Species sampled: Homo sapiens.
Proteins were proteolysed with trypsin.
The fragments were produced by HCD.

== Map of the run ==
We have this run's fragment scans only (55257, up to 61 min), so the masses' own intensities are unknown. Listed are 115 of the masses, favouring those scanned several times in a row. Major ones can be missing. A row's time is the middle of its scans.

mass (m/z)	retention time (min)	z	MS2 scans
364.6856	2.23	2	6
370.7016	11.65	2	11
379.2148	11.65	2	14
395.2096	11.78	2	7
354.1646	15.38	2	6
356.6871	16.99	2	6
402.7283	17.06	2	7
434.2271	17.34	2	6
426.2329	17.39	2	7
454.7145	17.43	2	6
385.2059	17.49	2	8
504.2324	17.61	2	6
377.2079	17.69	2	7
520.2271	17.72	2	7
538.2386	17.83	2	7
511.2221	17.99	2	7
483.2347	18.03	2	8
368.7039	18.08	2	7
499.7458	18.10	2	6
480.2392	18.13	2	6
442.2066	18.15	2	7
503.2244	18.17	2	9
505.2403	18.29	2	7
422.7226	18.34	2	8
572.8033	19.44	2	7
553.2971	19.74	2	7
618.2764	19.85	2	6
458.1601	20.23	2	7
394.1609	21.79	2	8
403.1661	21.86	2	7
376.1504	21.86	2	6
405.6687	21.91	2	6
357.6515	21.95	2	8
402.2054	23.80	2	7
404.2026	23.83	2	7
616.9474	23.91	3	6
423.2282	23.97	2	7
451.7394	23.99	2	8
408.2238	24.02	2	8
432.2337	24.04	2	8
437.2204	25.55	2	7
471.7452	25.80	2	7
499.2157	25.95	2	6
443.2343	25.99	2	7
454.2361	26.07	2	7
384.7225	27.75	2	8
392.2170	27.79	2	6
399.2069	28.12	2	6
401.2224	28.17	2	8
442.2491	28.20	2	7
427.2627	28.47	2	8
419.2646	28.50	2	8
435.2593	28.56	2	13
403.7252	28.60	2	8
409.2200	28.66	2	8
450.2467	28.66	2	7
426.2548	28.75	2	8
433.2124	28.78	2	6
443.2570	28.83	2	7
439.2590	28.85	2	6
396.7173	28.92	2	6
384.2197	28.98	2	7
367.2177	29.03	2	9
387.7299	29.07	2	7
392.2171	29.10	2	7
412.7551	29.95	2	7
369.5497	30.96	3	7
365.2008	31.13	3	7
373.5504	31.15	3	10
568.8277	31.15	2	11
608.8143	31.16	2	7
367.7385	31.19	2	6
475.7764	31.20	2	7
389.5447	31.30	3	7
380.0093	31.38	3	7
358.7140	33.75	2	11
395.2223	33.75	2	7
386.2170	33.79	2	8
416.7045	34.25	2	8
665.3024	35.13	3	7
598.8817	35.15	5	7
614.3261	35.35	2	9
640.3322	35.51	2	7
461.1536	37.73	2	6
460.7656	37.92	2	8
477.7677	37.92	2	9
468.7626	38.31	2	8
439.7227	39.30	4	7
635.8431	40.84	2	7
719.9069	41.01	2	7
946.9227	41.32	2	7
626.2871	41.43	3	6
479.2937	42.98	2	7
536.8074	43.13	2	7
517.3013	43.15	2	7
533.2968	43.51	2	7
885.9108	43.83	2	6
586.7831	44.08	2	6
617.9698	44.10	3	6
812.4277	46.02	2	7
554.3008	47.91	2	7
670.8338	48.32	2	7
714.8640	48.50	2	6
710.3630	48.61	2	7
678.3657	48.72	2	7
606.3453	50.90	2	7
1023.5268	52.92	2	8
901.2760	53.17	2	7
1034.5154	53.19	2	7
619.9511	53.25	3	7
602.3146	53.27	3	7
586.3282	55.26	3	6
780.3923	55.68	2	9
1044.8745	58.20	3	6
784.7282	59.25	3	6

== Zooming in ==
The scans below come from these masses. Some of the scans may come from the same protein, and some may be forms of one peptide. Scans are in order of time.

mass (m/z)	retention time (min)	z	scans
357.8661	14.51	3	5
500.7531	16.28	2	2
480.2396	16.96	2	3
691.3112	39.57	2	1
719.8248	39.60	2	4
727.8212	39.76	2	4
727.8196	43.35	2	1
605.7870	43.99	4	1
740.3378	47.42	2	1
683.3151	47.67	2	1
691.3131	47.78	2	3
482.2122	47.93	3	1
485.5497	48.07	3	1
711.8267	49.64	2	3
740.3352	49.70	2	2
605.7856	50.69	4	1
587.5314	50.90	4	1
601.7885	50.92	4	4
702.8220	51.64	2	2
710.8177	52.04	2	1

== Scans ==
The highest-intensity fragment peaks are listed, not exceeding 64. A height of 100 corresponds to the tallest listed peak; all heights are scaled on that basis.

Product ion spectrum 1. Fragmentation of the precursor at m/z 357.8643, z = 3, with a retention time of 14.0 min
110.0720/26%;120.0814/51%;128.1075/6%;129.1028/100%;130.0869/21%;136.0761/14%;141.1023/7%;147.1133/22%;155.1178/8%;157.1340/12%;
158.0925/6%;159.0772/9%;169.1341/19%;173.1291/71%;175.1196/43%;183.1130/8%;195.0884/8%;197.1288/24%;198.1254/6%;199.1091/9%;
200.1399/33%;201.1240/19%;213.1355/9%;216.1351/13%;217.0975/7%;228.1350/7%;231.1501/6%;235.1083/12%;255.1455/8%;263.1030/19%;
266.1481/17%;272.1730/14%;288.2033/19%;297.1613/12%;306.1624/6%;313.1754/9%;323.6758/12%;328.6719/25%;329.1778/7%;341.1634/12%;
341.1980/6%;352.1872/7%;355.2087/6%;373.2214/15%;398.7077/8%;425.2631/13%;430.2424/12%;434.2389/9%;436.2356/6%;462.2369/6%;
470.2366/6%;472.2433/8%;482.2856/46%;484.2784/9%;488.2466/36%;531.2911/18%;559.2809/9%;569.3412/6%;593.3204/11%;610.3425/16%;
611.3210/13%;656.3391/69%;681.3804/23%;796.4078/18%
Possible peptides:
#1 KFDAQGHLR | high, 99%
Protein: Phosphoenolpyruvate carboxykinase, cytosolic [GTP] (PCK1, P35558)
Peaks accounted for: imm F at 120.08 | y4 at 482.29 | y1 at 175.12 | imm H at 110.07 | y6 at 681.38 | y2 at 288.20 | y7 at 796.41 | y5 at 610.34 | y3 at 425.26 | y5-NH3 2+ at 297.16 | y5-NH3 at 593.32 | y3 2+ at 213.14 | a4 at 434.24 | y7 2+ at 398.71 | y8 2+ at 472.24 | precursor-NH3 3+ at 352.19 | y6 2+ at 341.20 | b4 at 462.24 | y1-NH3 at 158.09

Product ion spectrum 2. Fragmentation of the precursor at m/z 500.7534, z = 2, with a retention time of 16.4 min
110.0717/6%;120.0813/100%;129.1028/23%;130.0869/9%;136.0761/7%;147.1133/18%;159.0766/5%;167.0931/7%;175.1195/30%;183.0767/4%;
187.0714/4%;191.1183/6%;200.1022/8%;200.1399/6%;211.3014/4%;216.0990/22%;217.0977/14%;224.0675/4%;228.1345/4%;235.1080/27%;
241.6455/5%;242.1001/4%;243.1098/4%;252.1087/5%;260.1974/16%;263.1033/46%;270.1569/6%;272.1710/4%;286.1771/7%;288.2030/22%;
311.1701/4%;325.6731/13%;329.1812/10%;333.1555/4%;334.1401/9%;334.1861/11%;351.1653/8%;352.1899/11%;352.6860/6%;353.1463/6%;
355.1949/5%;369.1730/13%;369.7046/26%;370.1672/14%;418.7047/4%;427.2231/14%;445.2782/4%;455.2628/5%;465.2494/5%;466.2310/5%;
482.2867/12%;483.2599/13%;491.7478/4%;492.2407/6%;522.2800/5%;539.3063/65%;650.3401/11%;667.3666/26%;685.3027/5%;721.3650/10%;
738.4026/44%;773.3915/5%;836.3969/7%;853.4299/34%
Possible peptides:
#1 FDAQGH[+57.0215]LR | fairly high, 90%
Protein: Phosphoenolpyruvate carboxykinase, cytosolic [GTP] (PCK1, P35558)
Peaks accounted for: imm F at 120.08 | y4 at 539.31 | b2 at 263.10 | y6 at 738.40 | y7 at 853.43 | y1 at 175.12 | a2 at 235.11 | y5 at 667.37 | y6 2+ at 369.70 | y2 at 288.20 | y7 2+ at 427.22 | y5-NH3 2+ at 325.67 | y3 at 482.29 | y5 2+ at 334.19 | y5-NH3 at 650.34 | b3 at 334.14 | int(AQ) at 200.10 | y7-NH3 at 836.40 | y4 2+ at 270.16 | imm H at 110.07 | precursor-NH3 2+ at 492.24 | int(DA-CO) at 159.08 | int(GH[+57.0215]) at 252.11 | y4-NH3 at 522.28 | y7-NH3 2+ at 418.70 | precursor-H2O 2+ at 491.75 | int(DA) at 187.07

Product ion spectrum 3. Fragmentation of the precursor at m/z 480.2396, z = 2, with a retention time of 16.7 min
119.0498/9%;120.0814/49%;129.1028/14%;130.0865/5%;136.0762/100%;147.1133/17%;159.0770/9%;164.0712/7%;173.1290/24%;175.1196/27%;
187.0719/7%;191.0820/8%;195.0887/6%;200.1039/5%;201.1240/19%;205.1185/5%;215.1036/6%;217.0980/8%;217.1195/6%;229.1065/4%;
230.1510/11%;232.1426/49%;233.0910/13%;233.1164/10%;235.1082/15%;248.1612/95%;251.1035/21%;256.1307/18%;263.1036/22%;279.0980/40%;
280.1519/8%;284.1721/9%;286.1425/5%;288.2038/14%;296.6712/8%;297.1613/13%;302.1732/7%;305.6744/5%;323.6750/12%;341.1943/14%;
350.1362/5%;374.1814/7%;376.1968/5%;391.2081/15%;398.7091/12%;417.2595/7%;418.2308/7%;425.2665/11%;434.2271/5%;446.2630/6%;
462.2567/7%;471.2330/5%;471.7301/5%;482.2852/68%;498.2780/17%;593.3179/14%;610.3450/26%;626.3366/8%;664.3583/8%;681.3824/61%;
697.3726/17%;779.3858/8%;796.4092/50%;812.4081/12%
Possible peptides: no peptide assigned

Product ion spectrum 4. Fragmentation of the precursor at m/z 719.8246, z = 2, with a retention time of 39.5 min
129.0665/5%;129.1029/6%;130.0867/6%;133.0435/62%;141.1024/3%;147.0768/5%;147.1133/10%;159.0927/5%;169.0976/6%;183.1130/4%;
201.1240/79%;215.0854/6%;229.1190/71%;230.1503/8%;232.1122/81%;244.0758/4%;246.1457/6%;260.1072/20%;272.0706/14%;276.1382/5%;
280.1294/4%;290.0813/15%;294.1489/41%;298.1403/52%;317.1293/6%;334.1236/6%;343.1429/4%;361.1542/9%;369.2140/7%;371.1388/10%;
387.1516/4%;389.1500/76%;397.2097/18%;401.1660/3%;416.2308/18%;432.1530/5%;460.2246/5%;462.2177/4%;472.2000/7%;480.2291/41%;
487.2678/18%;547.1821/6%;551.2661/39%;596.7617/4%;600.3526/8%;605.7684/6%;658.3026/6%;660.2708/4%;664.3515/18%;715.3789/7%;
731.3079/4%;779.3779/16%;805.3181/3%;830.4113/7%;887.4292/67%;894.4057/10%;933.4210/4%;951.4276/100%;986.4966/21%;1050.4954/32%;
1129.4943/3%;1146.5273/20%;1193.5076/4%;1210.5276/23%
Possible peptides:
#1 VEC[+57.0215]VGDDIAWM[+15.9949]K | high, 99%
Protein: Phosphoenolpyruvate carboxykinase, cytosolic [GTP] (PCK1, P35558)
Peaks accounted for: y8 at 951.43 | int(C[+57.0215]V-CO) at 232.11 | a2 at 201.12 | b3 at 389.15 | b2 at 229.12 | y8-CH4SO at 887.43 | imm C(cam) at 133.04 | y2 at 294.15 | y3 at 480.23 | y4 at 551.27 | y9 at 1050.50 | y10 at 1210.53 | y9-CH4SO at 986.50 | y10-CH4SO at 1146.53 | int(C[+57.0215]V) at 260.11 | y3-CH4SO at 416.23 | y4-CH4SO at 487.27 | y5 at 664.35 | y6 at 779.38 | int(EC[+57.0215]) at 290.08 | int(EC[+57.0215]-H2O) at 272.07 | y1 at 147.11 | y7 at 894.41 | b3-H2O at 371.14 | a3 at 361.15 | y5-CH4SO at 600.35 | y2-CH4SO at 230.15 | y7-CH4SO at 830.41 | y6-CH4SO at 715.38 | y10 2+ at 605.77 | y1-H2O at 129.10 | int(WM[+15.9949]) at 334.12 | y1-NH3 at 130.09 | int(C[+57.0215]VG) at 317.13 | int(C[+57.0215]VGD) at 432.15 | y2-H2O at 276.14 | imm W at 159.09 | y3-H2O at 462.22 | b6 at 660.27 | y8-H2O at 933.42 | int(VGDD) at 387.15 | y10-NH3 at 1193.51 | y10-H2O 2+ at 596.76 | int(GDDI) at 401.17

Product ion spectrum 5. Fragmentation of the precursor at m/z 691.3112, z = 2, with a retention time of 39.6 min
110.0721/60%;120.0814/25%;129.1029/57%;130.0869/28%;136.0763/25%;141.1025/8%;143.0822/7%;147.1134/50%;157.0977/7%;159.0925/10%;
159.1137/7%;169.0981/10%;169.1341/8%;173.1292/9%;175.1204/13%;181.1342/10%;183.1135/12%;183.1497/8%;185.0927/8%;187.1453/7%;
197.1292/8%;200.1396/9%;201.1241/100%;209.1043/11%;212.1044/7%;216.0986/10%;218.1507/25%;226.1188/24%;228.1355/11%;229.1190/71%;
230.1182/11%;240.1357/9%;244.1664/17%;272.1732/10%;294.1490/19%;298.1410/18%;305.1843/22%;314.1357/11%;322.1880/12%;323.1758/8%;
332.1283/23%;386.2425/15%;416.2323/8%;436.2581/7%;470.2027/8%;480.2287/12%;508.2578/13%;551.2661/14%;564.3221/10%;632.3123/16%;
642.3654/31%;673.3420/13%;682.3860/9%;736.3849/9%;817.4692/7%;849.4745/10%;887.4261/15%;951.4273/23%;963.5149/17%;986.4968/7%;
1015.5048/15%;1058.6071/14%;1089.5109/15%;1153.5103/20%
Against scan 4, the neutral mass is about 57.03 Da lighter. Shared peaks include scan 4's b2, y1, y2, y3, y4 and y8. Shifted by that mass: that scan's b3 to 332.13, y10 to 1153.51.
Possible peptides:
#1 VECVGDDIAWM[+15.9949]K | fairly high, 95%
Protein: Phosphoenolpyruvate carboxykinase, cytosolic [GTP] (PCK1, P35558)
Peaks accounted for: a2 at 201.12 | b2 at 229.12 | y1-H2O at 129.10 | y1 at 147.11 | y1-NH3 at 130.09 | y8 at 951.43 | b3 at 332.13 | y10 at 1153.51 | y2 at 294.15 | y10-CH4SO at 1089.51 | y8-CH4SO at 887.43 | y4 at 551.27 | y3 at 480.23 | imm W at 159.09 | y3-CH4SO at 416.23 | y9-CH4SO at 986.50

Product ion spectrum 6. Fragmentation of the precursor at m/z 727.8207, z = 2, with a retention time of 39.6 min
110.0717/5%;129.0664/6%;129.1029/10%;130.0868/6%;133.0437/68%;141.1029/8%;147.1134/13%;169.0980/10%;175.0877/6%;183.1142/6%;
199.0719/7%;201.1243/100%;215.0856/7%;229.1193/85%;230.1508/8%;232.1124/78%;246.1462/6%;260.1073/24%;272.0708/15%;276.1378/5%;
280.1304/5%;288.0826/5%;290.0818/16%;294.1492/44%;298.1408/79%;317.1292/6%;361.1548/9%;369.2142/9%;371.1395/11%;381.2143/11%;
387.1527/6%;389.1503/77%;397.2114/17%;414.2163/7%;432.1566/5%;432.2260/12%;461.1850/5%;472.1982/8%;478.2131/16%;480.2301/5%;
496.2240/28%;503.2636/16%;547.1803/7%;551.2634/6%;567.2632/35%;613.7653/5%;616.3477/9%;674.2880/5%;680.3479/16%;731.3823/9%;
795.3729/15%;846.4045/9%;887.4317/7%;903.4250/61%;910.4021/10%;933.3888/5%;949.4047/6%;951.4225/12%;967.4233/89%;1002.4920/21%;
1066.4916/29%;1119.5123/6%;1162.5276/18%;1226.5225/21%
Relative to scan 4, this peptide measures about 15.99 Da heavier. Shared peaks include that scan's b2, b3, y1 and y2. Shifted by that mass: scan 4's y3 to 496.22, y4 to 567.26, y5 to 680.35, y6 to 795.37, y7 to 910.40.
Possible peptides:
#1 VEC[+57.0215]VGDDIAW[+15.9949]M[+15.9949]K | medium, 75%
Protein: Phosphoenolpyruvate carboxykinase, cytosolic [GTP] (PCK1, P35558), if the peptide is right
Peaks accounted for: a2 at 201.12 | y8 at 967.42 | b2 at 229.12 | int(C[+57.0215]V-CO) at 232.11 | b3 at 389.15 | imm C(cam) at 133.04 | y8-CH4SO at 903.43 | y2 at 294.15 | y4 at 567.26 | y9 at 1066.49 | y3 at 496.22 | int(C[+57.0215]V) at 260.11 | y9-CH4SO at 1002.49 | y10 at 1226.52 | y10-CH4SO at 1162.53 | y5 at 680.35 | y3-H2O at 478.21 | int(EC[+57.0215]) at 290.08 | y4-CH4SO at 503.26 | y6 at 795.37 | int(EC[+57.0215]-H2O) at 272.07 | y1 at 147.11 | y3-CH4SO at 432.23 | b3-H2O at 371.14 | y7 at 910.40 | y1-H2O at 129.10 | a3 at 361.15 | y5-CH4SO at 616.35 | y7-CH4SO at 846.40 | y2-CH4SO at 230.15 | y8-H2O at 949.40 | y1-NH3 at 130.09 | int(VGDD) at 387.15 | int(C[+57.0215]VG) at 317.13 | y10 2+ at 613.77 | int(C[+57.0215]VGD) at 432.16 | int(GDD) at 288.08 | y2-H2O at 276.14

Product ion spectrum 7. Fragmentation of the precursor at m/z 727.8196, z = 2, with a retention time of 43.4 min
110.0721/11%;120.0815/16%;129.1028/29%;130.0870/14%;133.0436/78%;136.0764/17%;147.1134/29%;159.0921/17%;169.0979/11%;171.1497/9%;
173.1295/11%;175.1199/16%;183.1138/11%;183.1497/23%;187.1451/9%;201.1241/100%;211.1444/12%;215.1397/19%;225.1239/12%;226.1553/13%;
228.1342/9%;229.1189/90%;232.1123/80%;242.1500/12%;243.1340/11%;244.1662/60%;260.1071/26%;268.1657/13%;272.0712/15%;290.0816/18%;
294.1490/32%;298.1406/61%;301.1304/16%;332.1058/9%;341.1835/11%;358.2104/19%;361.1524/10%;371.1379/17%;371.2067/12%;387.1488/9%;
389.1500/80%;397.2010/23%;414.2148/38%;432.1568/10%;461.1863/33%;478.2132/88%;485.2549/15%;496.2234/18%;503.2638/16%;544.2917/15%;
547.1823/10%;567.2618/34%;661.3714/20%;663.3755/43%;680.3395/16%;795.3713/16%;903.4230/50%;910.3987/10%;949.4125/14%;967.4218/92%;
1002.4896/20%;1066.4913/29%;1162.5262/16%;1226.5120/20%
Against scan 4, this peptide measures about 15.99 Da heavier. The peaks in common include scan 4's b2, b3, y1 and y2. Shifted by that mass: scan 4's y3 to 496.22, y4 to 567.26, y5 to 680.34, y6 to 795.37, y7 to 910.40.
Possible peptides:
#1 VEC[+57.0215]VGDDIAW[+15.9949]M[+15.9949]K | fairly high, 90%
Protein: Phosphoenolpyruvate carboxykinase, cytosolic [GTP] (PCK1, P35558)
Peaks accounted for: a2 at 201.12 | y8 at 967.42 | b2 at 229.12 | y3-H2O at 478.21 | b3 at 389.15 | imm C(cam) at 133.04 | y8-CH4SO at 903.42 | y4 at 567.26 | y2 at 294.15 | y1-H2O at 129.10 | y9 at 1066.49 | y1 at 147.11 | y10 at 1226.51 | y9-CH4SO at 1002.49 | y3 at 496.22 | b3-H2O at 371.14 | imm W at 159.09 | y4-CH4SO at 503.26 | y5 at 680.34 | y6 at 795.37 | y10-CH4SO at 1162.53 | y1-NH3 at 130.09 | y8-H2O at 949.41 | int(C[+57.0215]VGD) at 432.16 | a3 at 361.15 | y7 at 910.40 | int(VGDD) at 387.15

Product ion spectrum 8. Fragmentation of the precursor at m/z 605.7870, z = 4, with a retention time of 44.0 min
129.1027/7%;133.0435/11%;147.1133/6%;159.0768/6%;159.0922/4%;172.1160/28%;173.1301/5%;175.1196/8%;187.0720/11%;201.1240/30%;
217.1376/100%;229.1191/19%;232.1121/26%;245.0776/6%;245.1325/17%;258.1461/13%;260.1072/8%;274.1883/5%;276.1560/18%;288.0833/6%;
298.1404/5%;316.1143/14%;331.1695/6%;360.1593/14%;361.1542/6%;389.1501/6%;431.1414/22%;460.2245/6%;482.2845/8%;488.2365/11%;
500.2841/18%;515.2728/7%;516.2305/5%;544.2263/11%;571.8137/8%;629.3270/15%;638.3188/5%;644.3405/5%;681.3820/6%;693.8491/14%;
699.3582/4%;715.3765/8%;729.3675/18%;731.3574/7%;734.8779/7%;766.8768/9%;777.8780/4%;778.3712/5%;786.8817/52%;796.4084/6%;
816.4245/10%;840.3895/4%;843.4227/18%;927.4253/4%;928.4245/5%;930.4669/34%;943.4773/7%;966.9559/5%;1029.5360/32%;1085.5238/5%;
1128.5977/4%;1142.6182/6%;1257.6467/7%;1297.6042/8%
Against scan 4, the neutral mass is about 981.48 Da heavier. Recurring here: scan 4's b2 and b3. Shifted by that mass: scan 4's y1 to 1128.60 (y9 here).
Possible peptides:
#1 VEC[+57.0215]VGDDIAWM[+15.9949]K[+57.0215]FDAQGHLR | medium, 75%
Protein: Phosphoenolpyruvate carboxykinase, cytosolic [GTP] (PCK1, P35558), if the peptide is right
Peaks accounted for: a2 at 201.12 | b2 at 229.12 | imm C(cam) at 133.04 | y12 2+ at 766.88 | y4 at 482.28 | y1 at 175.12 | y11 2+ at 731.36 | y8 at 943.48 | y12-CH4SO 2+ at 734.88 | y7 at 796.41 | a3 at 361.15 | b3 at 389.15 | y6 at 681.38 | y10 2+ at 638.32 | y16 2+ at 966.96 | y9 at 1128.60 | imm W at 159.09 | y11-CH4SO 2+ at 699.36

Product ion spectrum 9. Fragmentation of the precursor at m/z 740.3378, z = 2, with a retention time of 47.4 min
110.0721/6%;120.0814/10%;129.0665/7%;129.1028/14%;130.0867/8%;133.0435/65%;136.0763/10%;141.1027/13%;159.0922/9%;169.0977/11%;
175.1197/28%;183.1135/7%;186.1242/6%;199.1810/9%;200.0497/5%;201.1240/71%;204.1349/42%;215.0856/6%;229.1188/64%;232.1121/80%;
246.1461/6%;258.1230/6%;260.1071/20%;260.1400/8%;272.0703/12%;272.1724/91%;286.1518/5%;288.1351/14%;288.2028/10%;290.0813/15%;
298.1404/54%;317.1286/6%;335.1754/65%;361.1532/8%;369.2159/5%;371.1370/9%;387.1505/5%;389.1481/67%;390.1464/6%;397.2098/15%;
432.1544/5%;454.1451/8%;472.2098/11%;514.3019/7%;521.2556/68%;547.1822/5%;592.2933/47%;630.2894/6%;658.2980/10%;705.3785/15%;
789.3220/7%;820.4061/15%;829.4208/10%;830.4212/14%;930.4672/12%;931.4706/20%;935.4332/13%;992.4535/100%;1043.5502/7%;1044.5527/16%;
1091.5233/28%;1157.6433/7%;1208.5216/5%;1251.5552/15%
Relative to scan 7, this peptide measures about 25.04 Da heavier. Shared peaks include scan 7's b2 and b3. Shifted by that mass: that scan's y3 to 521.26, y4 to 592.29, y5 to 705.38, y6 to 820.41, y7 to 935.43.
Possible peptides:
#1 VEC[+57.0215]VGDDIAWMK[+57.0215] | low, 55%
#2 VEC[+57.0215]VGDDIAWM[+57.0215]K | very low, 20%
Protein: Phosphoenolpyruvate carboxykinase, cytosolic [GTP] (PCK1, P35558), if the peptide is right
Peaks accounted for under the best match: y8 at 992.45 | int(C[+57.0215]V-CO) at 232.11 | a2 at 201.12 | y3 at 521.26 | b3 at 389.15 | imm C(cam) at 133.04 | y2 at 335.18 | b2 at 229.12 | y4 at 592.29 | y1 at 204.13 | y9 at 1091.52 | int(C[+57.0215]V) at 260.11 | y6 at 820.41 | y5 at 705.38 | y10 at 1251.56 | int(EC[+57.0215]) at 290.08 | y7 at 935.43 | int(EC[+57.0215]-H2O) at 272.07 | b3-H2O at 371.14 | imm W at 159.09 | a3 at 361.15 | y1-H2O at 186.12 | int(C[+57.0215]VG) at 317.13 | int(AW) at 258.12 | int(C[+57.0215]VGD) at 432.15 | int(VGDD) at 387.15

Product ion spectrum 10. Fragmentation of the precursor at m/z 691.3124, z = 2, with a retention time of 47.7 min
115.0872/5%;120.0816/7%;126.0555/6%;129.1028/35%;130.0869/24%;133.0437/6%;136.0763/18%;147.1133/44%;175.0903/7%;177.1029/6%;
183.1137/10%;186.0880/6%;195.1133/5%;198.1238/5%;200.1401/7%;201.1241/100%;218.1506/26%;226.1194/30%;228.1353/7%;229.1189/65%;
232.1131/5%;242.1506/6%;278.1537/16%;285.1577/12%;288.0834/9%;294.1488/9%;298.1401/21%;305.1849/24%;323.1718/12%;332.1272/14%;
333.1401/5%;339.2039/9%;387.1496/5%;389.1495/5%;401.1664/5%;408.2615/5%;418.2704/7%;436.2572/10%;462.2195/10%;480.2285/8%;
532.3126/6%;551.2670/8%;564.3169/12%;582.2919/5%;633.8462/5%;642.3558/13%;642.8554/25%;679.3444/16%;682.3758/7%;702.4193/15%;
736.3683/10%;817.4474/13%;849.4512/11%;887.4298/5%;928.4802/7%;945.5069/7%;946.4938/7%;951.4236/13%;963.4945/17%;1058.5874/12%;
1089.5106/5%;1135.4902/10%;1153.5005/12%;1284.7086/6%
The same precursor as scan 5, but 8 min later. A modification may sit on another residue here, which would move the fragments between the two sites. The peaks in common include scan 5's b2, b3, y1, y3, y4, y8 and y10.
Possible peptides:
#1 VECVGDDIAW[+15.9949]MK | low, 60%
#2 VECVGDDIAWM[+15.9949]K | low, 40%
Protein: Phosphoenolpyruvate carboxykinase, cytosolic [GTP] (PCK1, P35558)
Peaks accounted for under the best match: a2 at 201.12 | b2 at 229.12 | y1 at 147.11 | y1-H2O at 129.10 | y1-NH3 at 130.09 | y2 at 278.15 | b3 at 332.13 | y8 at 951.42 | y10 at 1153.50 | y10-H2O at 1135.49 | y3-H2O at 462.22 | int(GDD) at 288.08 | y4 at 551.27 | y3 at 480.23 | int(ECVG) at 389.15 | int(VGDD) at 387.15 | int(GDDI) at 401.17

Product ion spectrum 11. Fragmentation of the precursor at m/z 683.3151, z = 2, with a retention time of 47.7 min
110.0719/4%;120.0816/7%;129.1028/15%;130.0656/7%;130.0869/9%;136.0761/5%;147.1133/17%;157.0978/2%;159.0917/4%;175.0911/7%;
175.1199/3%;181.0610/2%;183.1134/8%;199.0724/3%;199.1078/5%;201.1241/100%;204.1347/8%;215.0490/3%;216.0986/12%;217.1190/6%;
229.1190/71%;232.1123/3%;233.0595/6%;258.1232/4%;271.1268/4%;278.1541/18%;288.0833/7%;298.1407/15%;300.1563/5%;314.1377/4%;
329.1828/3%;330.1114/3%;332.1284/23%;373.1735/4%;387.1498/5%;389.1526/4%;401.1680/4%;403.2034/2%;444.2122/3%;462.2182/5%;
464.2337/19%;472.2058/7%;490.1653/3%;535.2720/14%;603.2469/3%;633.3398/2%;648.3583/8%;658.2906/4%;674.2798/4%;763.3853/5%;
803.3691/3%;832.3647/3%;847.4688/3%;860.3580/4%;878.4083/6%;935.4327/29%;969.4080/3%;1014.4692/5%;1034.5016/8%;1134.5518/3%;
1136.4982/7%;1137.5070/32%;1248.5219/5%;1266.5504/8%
Against scan 5, the neutral mass is about 15.99 Da lighter. Recurring here: that scan's b2, b3 and y1. Moved by the same mass: scan 5's y2 to 278.15, y3 to 464.23, y4 to 535.27, y8 to 935.43, y10 to 1137.51.
Possible peptides:
#1 VECVGDDIAWMK | high, 99%
Protein: Phosphoenolpyruvate carboxykinase, cytosolic [GTP] (PCK1, P35558)
Peaks accounted for: a2 at 201.12 | b2 at 229.12 | y10 at 1137.51 | y8 at 935.43 | b3 at 332.13 | y3 at 464.23 | y2 at 278.15 | y1 at 147.11 | y1-H2O at 129.10 | y4 at 535.27 | y1-NH3 at 130.09 | y9 at 1034.50 | y11 at 1266.55 | y5 at 648.36 | int(GDD) at 288.08 | y7 at 878.41 | int(EC) at 233.06 | y6 at 763.39 | int(VGDD) at 387.15 | int(DIA) at 300.16 | imm W at 159.09 | int(ECVG) at 389.15 | int(GDDI) at 401.17 | int(AW) at 258.12 | b6 at 603.25 | int(EC-H2O) at 215.05 | int(VG) at 157.10

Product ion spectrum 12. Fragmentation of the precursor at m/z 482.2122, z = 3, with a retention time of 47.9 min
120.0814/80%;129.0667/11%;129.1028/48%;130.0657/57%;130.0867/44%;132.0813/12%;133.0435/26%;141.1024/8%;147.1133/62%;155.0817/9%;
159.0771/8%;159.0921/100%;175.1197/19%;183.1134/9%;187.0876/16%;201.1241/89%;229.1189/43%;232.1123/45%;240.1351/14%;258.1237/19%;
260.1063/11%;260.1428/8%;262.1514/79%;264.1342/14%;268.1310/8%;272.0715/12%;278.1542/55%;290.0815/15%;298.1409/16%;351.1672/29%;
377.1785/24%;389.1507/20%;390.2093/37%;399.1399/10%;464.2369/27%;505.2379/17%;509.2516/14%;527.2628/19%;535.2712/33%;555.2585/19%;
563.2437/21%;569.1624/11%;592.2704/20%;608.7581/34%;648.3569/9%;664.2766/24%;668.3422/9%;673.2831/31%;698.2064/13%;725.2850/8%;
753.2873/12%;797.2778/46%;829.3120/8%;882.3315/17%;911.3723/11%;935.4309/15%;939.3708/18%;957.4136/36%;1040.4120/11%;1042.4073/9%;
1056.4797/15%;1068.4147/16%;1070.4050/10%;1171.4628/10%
Against scan 11, this peptide measures about 79.00 Da heavier. The peaks in common include that scan's b2, y1, y2, y3, y4 and y5. Shifted by that mass: that scan's y7 to 957.41 (y8 here).
Possible peptides:
#1 VEC[+57.0215]VGDDIAWMK with a sodium ion in place of a proton (+21.982 Da); the site is not settled | fairly high, 90%
Protein: Phosphoenolpyruvate carboxykinase, cytosolic [GTP] (PCK1, P35558)
Peaks accounted for: imm W at 159.09 | a2 at 201.12 | y1 at 147.11 | y2 at 278.15 | y1-H2O at 129.10 | b7 at 797.28 | int(C[+57.0215]V-CO) at 232.11 | y1-NH3 at 130.09 | b2 at 229.12 | y8 at 957.41 | y10 2+ at 608.76 | y4 at 535.27 | y11 2+ at 673.28 | y3 at 464.24 | imm C(cam) at 133.04 | y11-H2O 2+ at 664.28 | b3 at 389.15 | int(AW) at 258.12 | int(EC[+57.0215]) at 290.08 | y9 at 1056.48 | int(EC[+57.0215]-H2O) at 272.07 | int(C[+57.0215]V) at 260.11 | y5 at 648.36 | y2-H2O at 260.14

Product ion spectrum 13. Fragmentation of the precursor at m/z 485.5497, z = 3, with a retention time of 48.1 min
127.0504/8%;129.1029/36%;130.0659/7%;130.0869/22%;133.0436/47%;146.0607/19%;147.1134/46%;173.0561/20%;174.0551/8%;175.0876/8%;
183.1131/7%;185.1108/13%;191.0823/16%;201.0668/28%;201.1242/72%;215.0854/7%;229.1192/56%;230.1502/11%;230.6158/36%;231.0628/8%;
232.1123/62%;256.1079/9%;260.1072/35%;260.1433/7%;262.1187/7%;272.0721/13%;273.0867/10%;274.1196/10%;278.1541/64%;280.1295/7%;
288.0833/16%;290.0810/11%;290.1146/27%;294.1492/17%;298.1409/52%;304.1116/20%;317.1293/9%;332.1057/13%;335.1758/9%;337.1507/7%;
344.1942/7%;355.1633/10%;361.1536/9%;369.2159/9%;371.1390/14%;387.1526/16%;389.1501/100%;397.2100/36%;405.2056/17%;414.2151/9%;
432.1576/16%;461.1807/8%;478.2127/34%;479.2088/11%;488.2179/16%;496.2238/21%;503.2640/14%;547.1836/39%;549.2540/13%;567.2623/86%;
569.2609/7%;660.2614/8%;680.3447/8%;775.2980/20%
Against scan 11, the neutral mass is about 89.01 Da heavier. Shared peaks include that scan's b2, y1 and y2.
Possible peptides:
#1 VEC[+57.0215]VGDDIAW[+31.9898]MK | fairly high, 90%
Protein: Phosphoenolpyruvate carboxykinase, cytosolic [GTP] (PCK1, P35558)
Peaks accounted for: b3 at 389.15 | y4 at 567.26 | a2 at 201.12 | y2 at 278.15 | b2 at 229.12 | imm C(cam) at 133.04 | y1 at 147.11 | y1-H2O at 129.10 | y3-H2O at 478.21 | y1-NH3 at 130.09 | y3 at 496.22 | b7 at 775.30 | int(GDD) at 288.08 | b4 at 488.22 | int(VGDD) at 387.15 | int(C[+57.0215]VGD) at 432.16 | b3-H2O at 371.14 | y4-H2O at 549.25 | a3 at 361.15 | int(C[+57.0215]VG) at 317.13 | b6 at 660.26 | y5 at 680.34 | y2-H2O at 260.14

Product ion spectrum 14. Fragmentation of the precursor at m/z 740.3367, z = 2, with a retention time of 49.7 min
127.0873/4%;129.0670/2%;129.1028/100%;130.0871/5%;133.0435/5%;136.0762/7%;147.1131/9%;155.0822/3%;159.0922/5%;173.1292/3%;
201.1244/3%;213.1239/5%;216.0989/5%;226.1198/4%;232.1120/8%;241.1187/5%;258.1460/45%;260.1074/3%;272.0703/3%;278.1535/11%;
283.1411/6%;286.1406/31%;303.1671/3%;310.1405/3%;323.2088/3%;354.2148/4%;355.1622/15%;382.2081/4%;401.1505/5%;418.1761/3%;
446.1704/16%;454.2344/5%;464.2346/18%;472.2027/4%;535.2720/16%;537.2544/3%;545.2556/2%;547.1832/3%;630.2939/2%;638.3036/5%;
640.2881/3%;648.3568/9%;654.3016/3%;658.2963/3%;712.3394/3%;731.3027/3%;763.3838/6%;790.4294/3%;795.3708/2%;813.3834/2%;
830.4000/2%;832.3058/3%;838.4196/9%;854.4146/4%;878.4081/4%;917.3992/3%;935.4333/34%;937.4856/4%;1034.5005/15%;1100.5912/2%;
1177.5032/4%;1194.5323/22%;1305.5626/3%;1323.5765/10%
Relative to scan 11, this peptide measures about 114.04 Da heavier. Shared peaks include that scan's y2, y3, y4, y5, y6, y7, y8 and y9. Moved by the same mass: scan 11's b3 to 446.17.
Possible peptides:
#1 [+57.0215]-VEC[+57.0215]VGDDIAWMK | fairly high, 85%
Protein: Phosphoenolpyruvate carboxykinase, cytosolic [GTP] (PCK1, P35558)
Peaks accounted for: a1 at 129.10 | a2 at 258.15 | y8 at 935.43 | b2 at 286.14 | y10 at 1194.53 | y3 at 464.23 | b3 at 446.17 | y4 at 535.27 | y9 at 1034.50 | y2 at 278.15 | y11 at 1323.58 | y5 at 648.36 | y1 at 147.11 | int(C[+57.0215]V-CO) at 232.11 | y6 at 763.38 | imm W at 159.09 | imm C(cam) at 133.04 | y1-NH3 at 130.09 | y10-NH3 at 1177.50 | y7 at 878.41 | a3 at 418.18 | y11-H2O at 1305.56 | int(C[+57.0215]V) at 260.11

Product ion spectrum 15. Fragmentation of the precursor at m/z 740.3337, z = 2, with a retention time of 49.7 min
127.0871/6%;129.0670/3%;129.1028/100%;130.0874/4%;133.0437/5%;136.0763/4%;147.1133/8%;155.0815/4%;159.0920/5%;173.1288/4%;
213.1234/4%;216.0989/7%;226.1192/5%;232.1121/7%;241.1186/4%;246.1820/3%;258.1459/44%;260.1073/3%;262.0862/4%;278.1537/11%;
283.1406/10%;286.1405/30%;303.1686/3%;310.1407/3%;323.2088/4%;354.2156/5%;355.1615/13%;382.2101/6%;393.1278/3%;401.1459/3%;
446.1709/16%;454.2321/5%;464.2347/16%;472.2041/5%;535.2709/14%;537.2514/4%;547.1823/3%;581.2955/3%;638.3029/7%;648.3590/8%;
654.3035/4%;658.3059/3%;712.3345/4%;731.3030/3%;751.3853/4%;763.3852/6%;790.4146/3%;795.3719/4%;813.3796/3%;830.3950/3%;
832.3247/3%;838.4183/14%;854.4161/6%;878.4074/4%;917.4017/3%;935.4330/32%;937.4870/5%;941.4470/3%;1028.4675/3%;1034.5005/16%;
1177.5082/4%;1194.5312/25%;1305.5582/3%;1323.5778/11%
The same precursor as scan 14 and at about the same time. Shared peaks include that scan's y4, y5, y6, y7, y8, y9, y10 and y11.
Possible peptides:
#1 [+57.0215]-VEC[+57.0215]VGDDIAWMK | fairly high, 85%
Protein: Phosphoenolpyruvate carboxykinase, cytosolic [GTP] (PCK1, P35558)
Peaks accounted for: a1 at 129.10 | a2 at 258.15 | y8 at 935.43 | b2 at 286.14 | y10 at 1194.53 | y3 at 464.23 | b3 at 446.17 | y9 at 1034.50 | y4 at 535.27 | y2 at 278.15 | y11 at 1323.58 | y1 at 147.11 | y5 at 648.36 | int(C[+57.0215]V-CO) at 232.11 | y6 at 763.39 | imm C(cam) at 133.04 | imm W at 159.09 | y10-NH3 at 1177.51 | y7 at 878.41 | y1-NH3 at 130.09 | y11-H2O at 1305.56 | int(C[+57.0215]V) at 260.11 | b7 at 832.32

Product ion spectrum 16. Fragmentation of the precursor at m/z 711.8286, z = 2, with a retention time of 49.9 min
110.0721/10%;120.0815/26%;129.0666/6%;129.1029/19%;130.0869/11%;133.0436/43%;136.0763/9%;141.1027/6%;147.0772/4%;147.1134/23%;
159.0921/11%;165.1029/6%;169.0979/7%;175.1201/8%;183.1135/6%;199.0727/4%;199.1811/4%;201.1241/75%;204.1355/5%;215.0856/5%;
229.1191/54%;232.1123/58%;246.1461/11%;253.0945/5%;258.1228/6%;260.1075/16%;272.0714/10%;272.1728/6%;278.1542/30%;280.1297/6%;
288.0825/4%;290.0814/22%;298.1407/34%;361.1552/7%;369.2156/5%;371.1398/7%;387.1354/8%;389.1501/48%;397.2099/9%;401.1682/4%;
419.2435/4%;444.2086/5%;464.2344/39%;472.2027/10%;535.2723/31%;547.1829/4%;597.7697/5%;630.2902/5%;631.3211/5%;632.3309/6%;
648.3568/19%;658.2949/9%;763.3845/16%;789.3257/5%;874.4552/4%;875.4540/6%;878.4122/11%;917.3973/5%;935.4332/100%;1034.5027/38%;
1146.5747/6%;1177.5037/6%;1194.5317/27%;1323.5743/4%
Against scan 15, the neutral mass is about 57.01 Da lighter. Recurring here: that scan's y4, y5, y6, y7, y8, y9, y10 and y11. Moved by the same mass: that scan's b3 to 389.15.
Possible peptides:
#1 VEC[+57.0215]VGDDIAWMK | high, 99%
Protein: Phosphoenolpyruvate carboxykinase, cytosolic [GTP] (PCK1, P35558)
Peaks accounted for: y8 at 935.43 | a2 at 201.12 | int(C[+57.0215]V-CO) at 232.11 | b2 at 229.12 | b3 at 389.15 | imm C(cam) at 133.04 | y3 at 464.23 | y9 at 1034.50 | y4 at 535.27 | y2 at 278.15 | y10 at 1194.53 | y1 at 147.11 | int(EC[+57.0215]) at 290.08 | y1-H2O at 129.10 | y5 at 648.36 | y6 at 763.38 | int(C[+57.0215]V) at 260.11 | y1-NH3 at 130.09 | y7 at 878.41 | imm W at 159.09 | int(EC[+57.0215]-H2O) at 272.07 | b3-H2O at 371.14 | a3 at 361.16 | int(AW) at 258.12 | y10-NH3 at 1177.50 | y10 2+ at 597.77 | int(GDDI) at 401.17 | y11 at 1323.57 | int(GDD) at 288.08

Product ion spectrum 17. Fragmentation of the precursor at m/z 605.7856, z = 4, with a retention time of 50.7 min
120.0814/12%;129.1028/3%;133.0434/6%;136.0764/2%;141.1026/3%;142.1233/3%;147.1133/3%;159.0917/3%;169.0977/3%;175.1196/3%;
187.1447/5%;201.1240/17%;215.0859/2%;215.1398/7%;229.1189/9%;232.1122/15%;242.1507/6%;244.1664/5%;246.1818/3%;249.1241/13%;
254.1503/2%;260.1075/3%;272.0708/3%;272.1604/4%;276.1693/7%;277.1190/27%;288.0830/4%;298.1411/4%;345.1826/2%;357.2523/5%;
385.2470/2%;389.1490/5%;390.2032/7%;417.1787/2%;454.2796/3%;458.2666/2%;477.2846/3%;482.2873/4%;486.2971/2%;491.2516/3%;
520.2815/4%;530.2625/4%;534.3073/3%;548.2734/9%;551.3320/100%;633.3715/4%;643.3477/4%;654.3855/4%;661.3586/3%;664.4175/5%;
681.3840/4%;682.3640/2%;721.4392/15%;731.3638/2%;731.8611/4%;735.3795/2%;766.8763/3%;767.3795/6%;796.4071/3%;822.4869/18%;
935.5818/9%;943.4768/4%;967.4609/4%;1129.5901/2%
Possible peptides:
#1 VEC[+57.0215]VGDDIAWM[+15.9949]K[+57.0215]FDAQGHLR | very low, 30%
#2 VEC[+57.0215]VGDDIAW[+15.9949]MK[+57.0215]FDAQGHLR | very low, 10%
Protein: Phosphoenolpyruvate carboxykinase, cytosolic [GTP] (PCK1, P35558), if the peptide is right
Peaks accounted for under the best match: a2 at 201.12 | imm F at 120.08 | b2 at 229.12 | imm C(cam) at 133.04 | b3 at 389.15 | y11 2+ isotope at 731.86 | y8 at 943.48 | y6 at 681.38 | y4 at 482.29 | y7 at 796.41 | y12 2+ at 766.88 | imm W at 159.09 | y1 at 175.12 | y11 2+ at 731.36

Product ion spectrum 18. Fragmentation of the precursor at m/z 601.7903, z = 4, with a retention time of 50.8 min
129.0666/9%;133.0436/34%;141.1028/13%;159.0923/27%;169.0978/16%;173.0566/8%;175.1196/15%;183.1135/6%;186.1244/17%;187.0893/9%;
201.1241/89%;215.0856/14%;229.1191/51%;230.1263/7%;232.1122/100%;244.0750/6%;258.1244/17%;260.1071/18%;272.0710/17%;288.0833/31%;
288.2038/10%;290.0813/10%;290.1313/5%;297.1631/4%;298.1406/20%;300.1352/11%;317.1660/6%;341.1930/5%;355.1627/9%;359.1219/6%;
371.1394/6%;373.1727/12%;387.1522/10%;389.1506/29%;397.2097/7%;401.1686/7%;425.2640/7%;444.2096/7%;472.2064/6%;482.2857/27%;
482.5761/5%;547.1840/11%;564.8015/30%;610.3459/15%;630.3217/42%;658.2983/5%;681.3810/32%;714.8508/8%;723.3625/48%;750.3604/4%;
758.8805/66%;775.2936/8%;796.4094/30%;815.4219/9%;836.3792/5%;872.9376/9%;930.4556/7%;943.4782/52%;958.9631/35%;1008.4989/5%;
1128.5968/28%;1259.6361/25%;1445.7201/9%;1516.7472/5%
Against scan 16, the neutral mass is about 981.49 Da heavier. Shared peaks include that scan's b2 and b3. Shifted by that mass: that scan's y1 to 1128.60 (y9 here), y2 to 1259.64 (y10 here), y3 to 1445.72 (y11 here), y4 to 1516.75 (y12 here).
Possible peptides:
#1 VEC[+57.0215]VGDDIAWMK[+57.0215]FDAQGHLR | fairly high, 90%
Protein: Phosphoenolpyruvate carboxykinase, cytosolic [GTP] (PCK1, P35558)
Peaks accounted for: int(C[+57.0215]V-CO) at 232.11 | a2 at 201.12 | y12 2+ at 758.88 | y8 at 943.48 | b2 at 229.12 | y11 2+ at 723.36 | y10 2+ at 630.32 | y16 2+ at 958.96 | imm C(cam) at 133.04 | y6 at 681.38 | int(GDD) at 288.08 | y7 at 796.41 | y9 2+ at 564.80 | b3 at 389.15 | y9 at 1128.60 | y4 at 482.29 | imm W at 159.09 | y10 at 1259.64 | int(C[+57.0215]V) at 260.11 | int(EC[+57.0215]-H2O) at 272.07 | int(AW) at 258.12 | y5 at 610.35 | y1 at 175.12 | y2 at 288.20 | int(EC[+57.0215]) at 290.08 | int(VGDD) at 387.15 | y14 2+ at 872.94 | y11 at 1445.72 | y13 2+ at 815.42 | y11-NH3 2+ at 714.85 | int(GD) at 173.06 | b7 at 775.29 | y3 at 425.26 | y15 2+ at 930.46 | int(GDDI) at 401.17 | b3-H2O at 371.14 | int(MK[+57.0215]) at 317.17 | y12 at 1516.75 | y11 3+ at 482.58 | y17 2+ at 1008.50 | y6 2+ at 341.19 | y5-NH3 2+ at 297.16 | y12-NH3 2+ at 750.36

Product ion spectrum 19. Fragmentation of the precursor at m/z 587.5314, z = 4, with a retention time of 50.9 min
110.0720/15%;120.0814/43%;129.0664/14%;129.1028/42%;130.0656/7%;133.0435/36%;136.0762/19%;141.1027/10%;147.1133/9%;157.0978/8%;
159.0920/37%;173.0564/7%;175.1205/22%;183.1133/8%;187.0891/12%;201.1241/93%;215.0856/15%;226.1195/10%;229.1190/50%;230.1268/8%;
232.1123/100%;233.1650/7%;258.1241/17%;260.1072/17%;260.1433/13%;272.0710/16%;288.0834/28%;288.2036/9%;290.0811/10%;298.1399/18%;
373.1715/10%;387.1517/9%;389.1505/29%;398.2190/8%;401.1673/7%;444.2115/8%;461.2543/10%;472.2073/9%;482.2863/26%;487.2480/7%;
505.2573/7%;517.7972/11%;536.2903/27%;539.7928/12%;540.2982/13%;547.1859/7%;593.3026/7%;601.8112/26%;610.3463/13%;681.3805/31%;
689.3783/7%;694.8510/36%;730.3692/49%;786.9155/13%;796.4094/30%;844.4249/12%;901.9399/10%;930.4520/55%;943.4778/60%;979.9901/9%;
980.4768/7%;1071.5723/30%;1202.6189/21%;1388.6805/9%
Against scan 18, the neutral mass is about 57.04 Da lighter. Shared peaks include scan 18's b3, y1, y2, y4, y5, y6, y7 and y8. Shifted by that mass, divided by the ion's charge: that scan's y9 to 1071.57, y9 2+ to 536.29, y10 to 1202.62, y10 2+ to 601.81, y11 to 1388.68.
Possible peptides:
#1 VEC[+57.0215]VGDDIAWMKFDAQGHLR | high, 99%
Protein: Phosphoenolpyruvate carboxykinase, cytosolic [GTP] (PCK1, P35558)
Peaks accounted for: int(C[+57.0215]V-CO) at 232.11 | a2 at 201.12 | y8 at 943.48 | y16 2+ at 930.45 | b2 at 229.12 | y12 2+ at 730.37 | imm F at 120.08 | int(VG-CO) at 129.10 | imm W at 159.09 | y11 2+ at 694.85 | imm C(cam) at 133.04 | y6 at 681.38 | y7 at 796.41 | y9 at 1071.57 | b3 at 389.15 | int(GDD) at 288.08 | y9 2+ at 536.29 | y4 at 482.29 | y10 2+ at 601.81 | y1 at 175.12 | y10 at 1202.62 | int(AW) at 258.12 | int(C[+57.0215]V) at 260.11 | int(EC[+57.0215]-H2O) at 272.07 | imm H at 110.07 | int(MK) at 260.14 | y13 2+ at 786.92 | y5 at 610.35 | y14 2+ at 844.42 | int(EC[+57.0215]) at 290.08 | y15 2+ at 901.94 | y11 at 1388.68 | int(VGDD) at 387.15 | y17 2+ at 979.99 | y2 at 288.20 | int(VG) at 157.10 | y12 3+ at 487.25 | int(GD) at 173.06 | int(GDDI) at 401.17 | y10-NH3 2+ at 593.30

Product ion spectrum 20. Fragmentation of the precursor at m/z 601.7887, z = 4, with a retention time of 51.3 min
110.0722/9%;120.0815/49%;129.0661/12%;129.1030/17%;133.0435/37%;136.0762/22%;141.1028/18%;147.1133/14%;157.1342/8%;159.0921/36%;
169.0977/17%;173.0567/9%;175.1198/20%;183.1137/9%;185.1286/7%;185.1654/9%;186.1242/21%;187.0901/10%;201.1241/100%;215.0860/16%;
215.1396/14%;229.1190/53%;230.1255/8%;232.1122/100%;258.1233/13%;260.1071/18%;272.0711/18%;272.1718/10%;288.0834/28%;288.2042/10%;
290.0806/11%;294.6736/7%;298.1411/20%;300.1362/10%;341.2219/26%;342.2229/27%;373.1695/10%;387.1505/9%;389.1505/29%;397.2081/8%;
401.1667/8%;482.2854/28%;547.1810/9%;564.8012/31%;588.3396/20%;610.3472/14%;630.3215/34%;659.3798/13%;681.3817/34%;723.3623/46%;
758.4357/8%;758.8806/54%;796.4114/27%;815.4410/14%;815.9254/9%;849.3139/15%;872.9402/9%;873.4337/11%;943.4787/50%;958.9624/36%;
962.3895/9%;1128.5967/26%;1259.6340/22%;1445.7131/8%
The same precursor as scan 18. Shared peaks include scan 18's y9 2+, y10, y10 2+, y11, y11 2+, y12 2+, y14 2+ and y16 2+.
Possible peptides:
#1 VEC[+57.0215]VGDDIAWMK[+57.0215]FDAQGHLR | fairly high, 90%
Protein: Phosphoenolpyruvate carboxykinase, cytosolic [GTP] (PCK1, P35558)
Peaks accounted for: a2 at 201.12 | int(C[+57.0215]V-CO) at 232.11 | y12 2+ at 758.88 | b2 at 229.12 | y8 at 943.48 | imm F at 120.08 | y11 2+ at 723.36 | imm C(cam) at 133.04 | imm W at 159.09 | y16 2+ at 958.96 | y6 at 681.38 | y10 2+ at 630.32 | y9 2+ at 564.80 | b3 at 389.15 | y4 at 482.29 | int(GDD) at 288.08 | y7 at 796.41 | y9 at 1128.60 | y10 at 1259.63 | y1 at 175.12 | int(EC[+57.0215]-H2O) at 272.07 | int(C[+57.0215]V) at 260.11 | y5 at 610.35 | int(AW) at 258.12 | int(EC[+57.0215]) at 290.08 | y2 at 288.20 | int(VGDD) at 387.15 | int(GD) at 173.06 | imm H at 110.07 | y14 2+ at 872.94 | int(GDDI) at 401.17 | y11 at 1445.71 | int(IA-CO) at 157.13 | int(IA) at 185.13

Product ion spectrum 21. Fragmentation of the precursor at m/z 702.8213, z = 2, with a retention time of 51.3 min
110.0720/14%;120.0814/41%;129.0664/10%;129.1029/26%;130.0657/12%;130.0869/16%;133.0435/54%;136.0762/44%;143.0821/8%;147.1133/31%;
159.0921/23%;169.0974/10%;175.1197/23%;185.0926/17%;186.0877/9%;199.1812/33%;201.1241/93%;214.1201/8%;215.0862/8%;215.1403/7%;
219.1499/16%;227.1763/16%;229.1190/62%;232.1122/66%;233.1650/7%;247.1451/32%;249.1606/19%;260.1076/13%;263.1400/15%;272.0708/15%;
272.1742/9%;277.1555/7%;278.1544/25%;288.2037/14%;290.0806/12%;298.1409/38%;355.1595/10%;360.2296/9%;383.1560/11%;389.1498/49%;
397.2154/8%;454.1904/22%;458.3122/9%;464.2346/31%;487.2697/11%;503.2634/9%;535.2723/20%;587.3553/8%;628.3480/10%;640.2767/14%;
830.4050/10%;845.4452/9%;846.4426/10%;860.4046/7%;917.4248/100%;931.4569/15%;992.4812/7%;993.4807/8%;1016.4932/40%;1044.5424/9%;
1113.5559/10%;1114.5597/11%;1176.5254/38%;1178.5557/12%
Possible peptides:
#1 VEC[+57.0215]VGD[-18.0106]DIAWMK | low, 45%
#2 VEC[+57.0215]VGDD[-18.0106]IAWMK | low, 45%
Protein: Phosphoenolpyruvate carboxykinase, cytosolic [GTP] (PCK1, P35558)
Peaks accounted for under the best match: y8 at 917.42 | a2 at 201.12 | b2 at 229.12 | imm C(cam) at 133.04 | b3 at 389.15 | y9 at 1016.49 | y10 at 1176.53 | y3 at 464.23 | y1 at 147.11 | y1-H2O at 129.10 | y2 at 278.15 | imm W at 159.09 | y4 at 535.27 | y1-NH3 at 130.09 | int(GD[-18.0106]DI) at 383.16 | y7 at 860.40

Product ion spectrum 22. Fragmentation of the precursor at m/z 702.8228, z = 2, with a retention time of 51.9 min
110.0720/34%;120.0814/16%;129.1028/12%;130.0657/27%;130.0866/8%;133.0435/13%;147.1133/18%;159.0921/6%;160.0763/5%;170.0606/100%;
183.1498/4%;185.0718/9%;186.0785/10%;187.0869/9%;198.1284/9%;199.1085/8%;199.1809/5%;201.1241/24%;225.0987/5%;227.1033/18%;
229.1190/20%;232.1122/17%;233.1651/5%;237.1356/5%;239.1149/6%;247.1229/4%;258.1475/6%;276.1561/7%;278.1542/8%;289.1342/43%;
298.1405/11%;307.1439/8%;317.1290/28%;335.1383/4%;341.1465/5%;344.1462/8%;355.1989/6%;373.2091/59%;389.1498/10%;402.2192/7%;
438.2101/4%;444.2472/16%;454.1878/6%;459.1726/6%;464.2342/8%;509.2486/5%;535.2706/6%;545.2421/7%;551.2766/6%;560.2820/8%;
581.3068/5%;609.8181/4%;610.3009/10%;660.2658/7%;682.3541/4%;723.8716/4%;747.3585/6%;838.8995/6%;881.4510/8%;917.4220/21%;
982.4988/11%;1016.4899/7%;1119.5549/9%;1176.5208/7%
Compared with scan 16, the neutral mass is about 18.01 Da lighter. Shared peaks include that scan's b2, b3, y1, y2, y3 and y4. Shifted by that mass: that scan's y8 to 917.42, y9 to 1016.49, y10 to 1176.52.
Possible peptides:
#1 VEC[+57.0215]VGDD[-18.0106]IAWMK | low, 60%
#2 VEC[+57.0215]VGD[-18.0106]DIAWMK | very low, 25%
Protein: Phosphoenolpyruvate carboxykinase, cytosolic [GTP] (PCK1, P35558)
Peaks accounted for under the best match: a2 at 201.12 | y8 at 917.42 | b2 at 229.12 | y1 at 147.11 | imm C(cam) at 133.04 | y1-H2O at 129.10 | b3 at 389.15 | y1-NH3 at 130.09 | y3 at 464.23 | y2 at 278.15 | y9 at 1016.49 | y10 at 1176.52 | b6 at 660.27 | b5 at 545.24 | imm W at 159.09 | y4 at 535.27

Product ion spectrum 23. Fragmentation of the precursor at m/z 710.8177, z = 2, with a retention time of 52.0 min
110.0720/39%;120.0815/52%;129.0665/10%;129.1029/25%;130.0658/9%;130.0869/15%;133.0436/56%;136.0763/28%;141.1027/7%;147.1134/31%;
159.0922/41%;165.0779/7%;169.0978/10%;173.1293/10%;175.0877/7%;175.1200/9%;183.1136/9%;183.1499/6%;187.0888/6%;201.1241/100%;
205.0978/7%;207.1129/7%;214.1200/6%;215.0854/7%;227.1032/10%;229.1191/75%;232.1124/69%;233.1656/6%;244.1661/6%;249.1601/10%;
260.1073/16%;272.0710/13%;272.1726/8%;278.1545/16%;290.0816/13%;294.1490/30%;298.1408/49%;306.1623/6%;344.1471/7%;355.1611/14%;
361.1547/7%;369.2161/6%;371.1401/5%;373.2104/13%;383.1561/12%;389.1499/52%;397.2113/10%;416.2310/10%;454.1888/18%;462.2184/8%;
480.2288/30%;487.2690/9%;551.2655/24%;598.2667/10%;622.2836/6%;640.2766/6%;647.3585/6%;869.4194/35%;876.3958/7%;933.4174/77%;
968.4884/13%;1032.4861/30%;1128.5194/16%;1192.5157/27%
Possible peptides:
#1 VEC[+57.0215]VGDD[-18.0106]IAWM[+15.9949]K | very low, 35%
#2 VEC[+57.0215]VGD[-18.0106]DIAWM[+15.9949]K | very low, 35%
#3 VEC[+57.0215]VGD[-18.0106]DIAW[+15.9949]MK | very low, 20%
Protein: Phosphoenolpyruvate carboxykinase, cytosolic [GTP] (PCK1, P35558)
Peaks accounted for under the best match: a2 at 201.12 | y8 at 933.42 | b2 at 229.12 | int(C[+57.0215]V-CO) at 232.11 | imm C(cam) at 133.04 | b3 at 389.15 | imm W at 159.09 | y8-CH4SO at 869.42 | y1 at 147.11 | y9 at 1032.49 | y2 at 294.15 | y3 at 480.23 | y10 at 1192.52 | y1-H2O at 129.10 | y4 at 551.27 | int(C[+57.0215]V) at 260.11 | y10-CH4SO at 1128.52 | y1-NH3 at 130.09 | y9-CH4SO at 968.49 | int(EC[+57.0215]) at 290.08 | int(EC[+57.0215]-H2O) at 272.07 | int(GDD[-18.0106]I) at 383.16 | y3-CH4SO at 416.23 | y4-CH4SO at 487.27 | y3-H2O at 462.22 | y7 at 876.40 | a3 at 361.15 | b3-H2O at 371.14

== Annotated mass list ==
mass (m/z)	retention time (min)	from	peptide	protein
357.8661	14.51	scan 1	KFDAQGHLR	PCK1
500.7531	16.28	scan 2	FDAQGH[+57.0215]LR	PCK1
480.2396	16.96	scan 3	unassigned	-
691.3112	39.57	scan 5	VECVGDDIAWM[+15.9949]K	PCK1
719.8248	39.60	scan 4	VEC[+57.0215]VGDDIAWM[+15.9949]K	PCK1
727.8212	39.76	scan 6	VEC[+57.0215]VGDDIAW[+15.9949]M[+15.9949]K (uncertain)	PCK1, if the peptide is right
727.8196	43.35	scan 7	VEC[+57.0215]VGDDIAW[+15.9949]M[+15.9949]K	PCK1
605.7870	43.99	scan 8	VEC[+57.0215]VGDDIAWM[+15.9949]K[+57.0215]FDAQGHLR (uncertain)	PCK1, if the peptide is right
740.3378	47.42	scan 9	VEC[+57.0215]VGDDIAWMK[+57.0215] (uncertain)	PCK1, if the peptide is right
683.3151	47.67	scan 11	VECVGDDIAWMK	PCK1
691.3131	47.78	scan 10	VECVGDDIAW[+15.9949]MK (site uncertain)	PCK1
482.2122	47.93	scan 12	VEC[+57.0215]VGDDIAWMK and a sodium ion in place of a proton (+21.982 Da), position not fixed by the fragments	PCK1
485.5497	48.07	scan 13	VEC[+57.0215]VGDDIAW[+31.9898]MK	PCK1
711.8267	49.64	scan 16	VEC[+57.0215]VGDDIAWMK	PCK1
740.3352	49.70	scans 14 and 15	[+57.0215]-VEC[+57.0215]VGDDIAWMK	PCK1
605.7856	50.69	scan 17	VEC[+57.0215]VGDDIAWM[+15.9949]K[+57.0215]FDAQGHLR (only a guess)	PCK1, if the peptide is right
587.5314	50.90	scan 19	VEC[+57.0215]VGDDIAWMKFDAQGHLR	PCK1
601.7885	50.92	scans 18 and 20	VEC[+57.0215]VGDDIAWMK[+57.0215]FDAQGHLR	PCK1
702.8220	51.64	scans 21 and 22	VEC[+57.0215]VGDD[-18.0106]IAWMK (site uncertain)	PCK1
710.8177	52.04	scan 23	VEC[+57.0215]VGDD[-18.0106]IAWM[+15.9949]K (site uncertain)	PCK1

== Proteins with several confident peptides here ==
- Scans 1, 2, 4, 5, 7, 10, 11, 12, 13, 14, 15, 16, 18, 19, 20, 21, 22 and 23: 4 peptides of Phosphoenolpyruvate carboxykinase, cytosolic [GTP] (PCK1, P35558). These scans cover residues 305-324 of its 622 residues. Scans 6, 8, 9 and 17 may belong here too.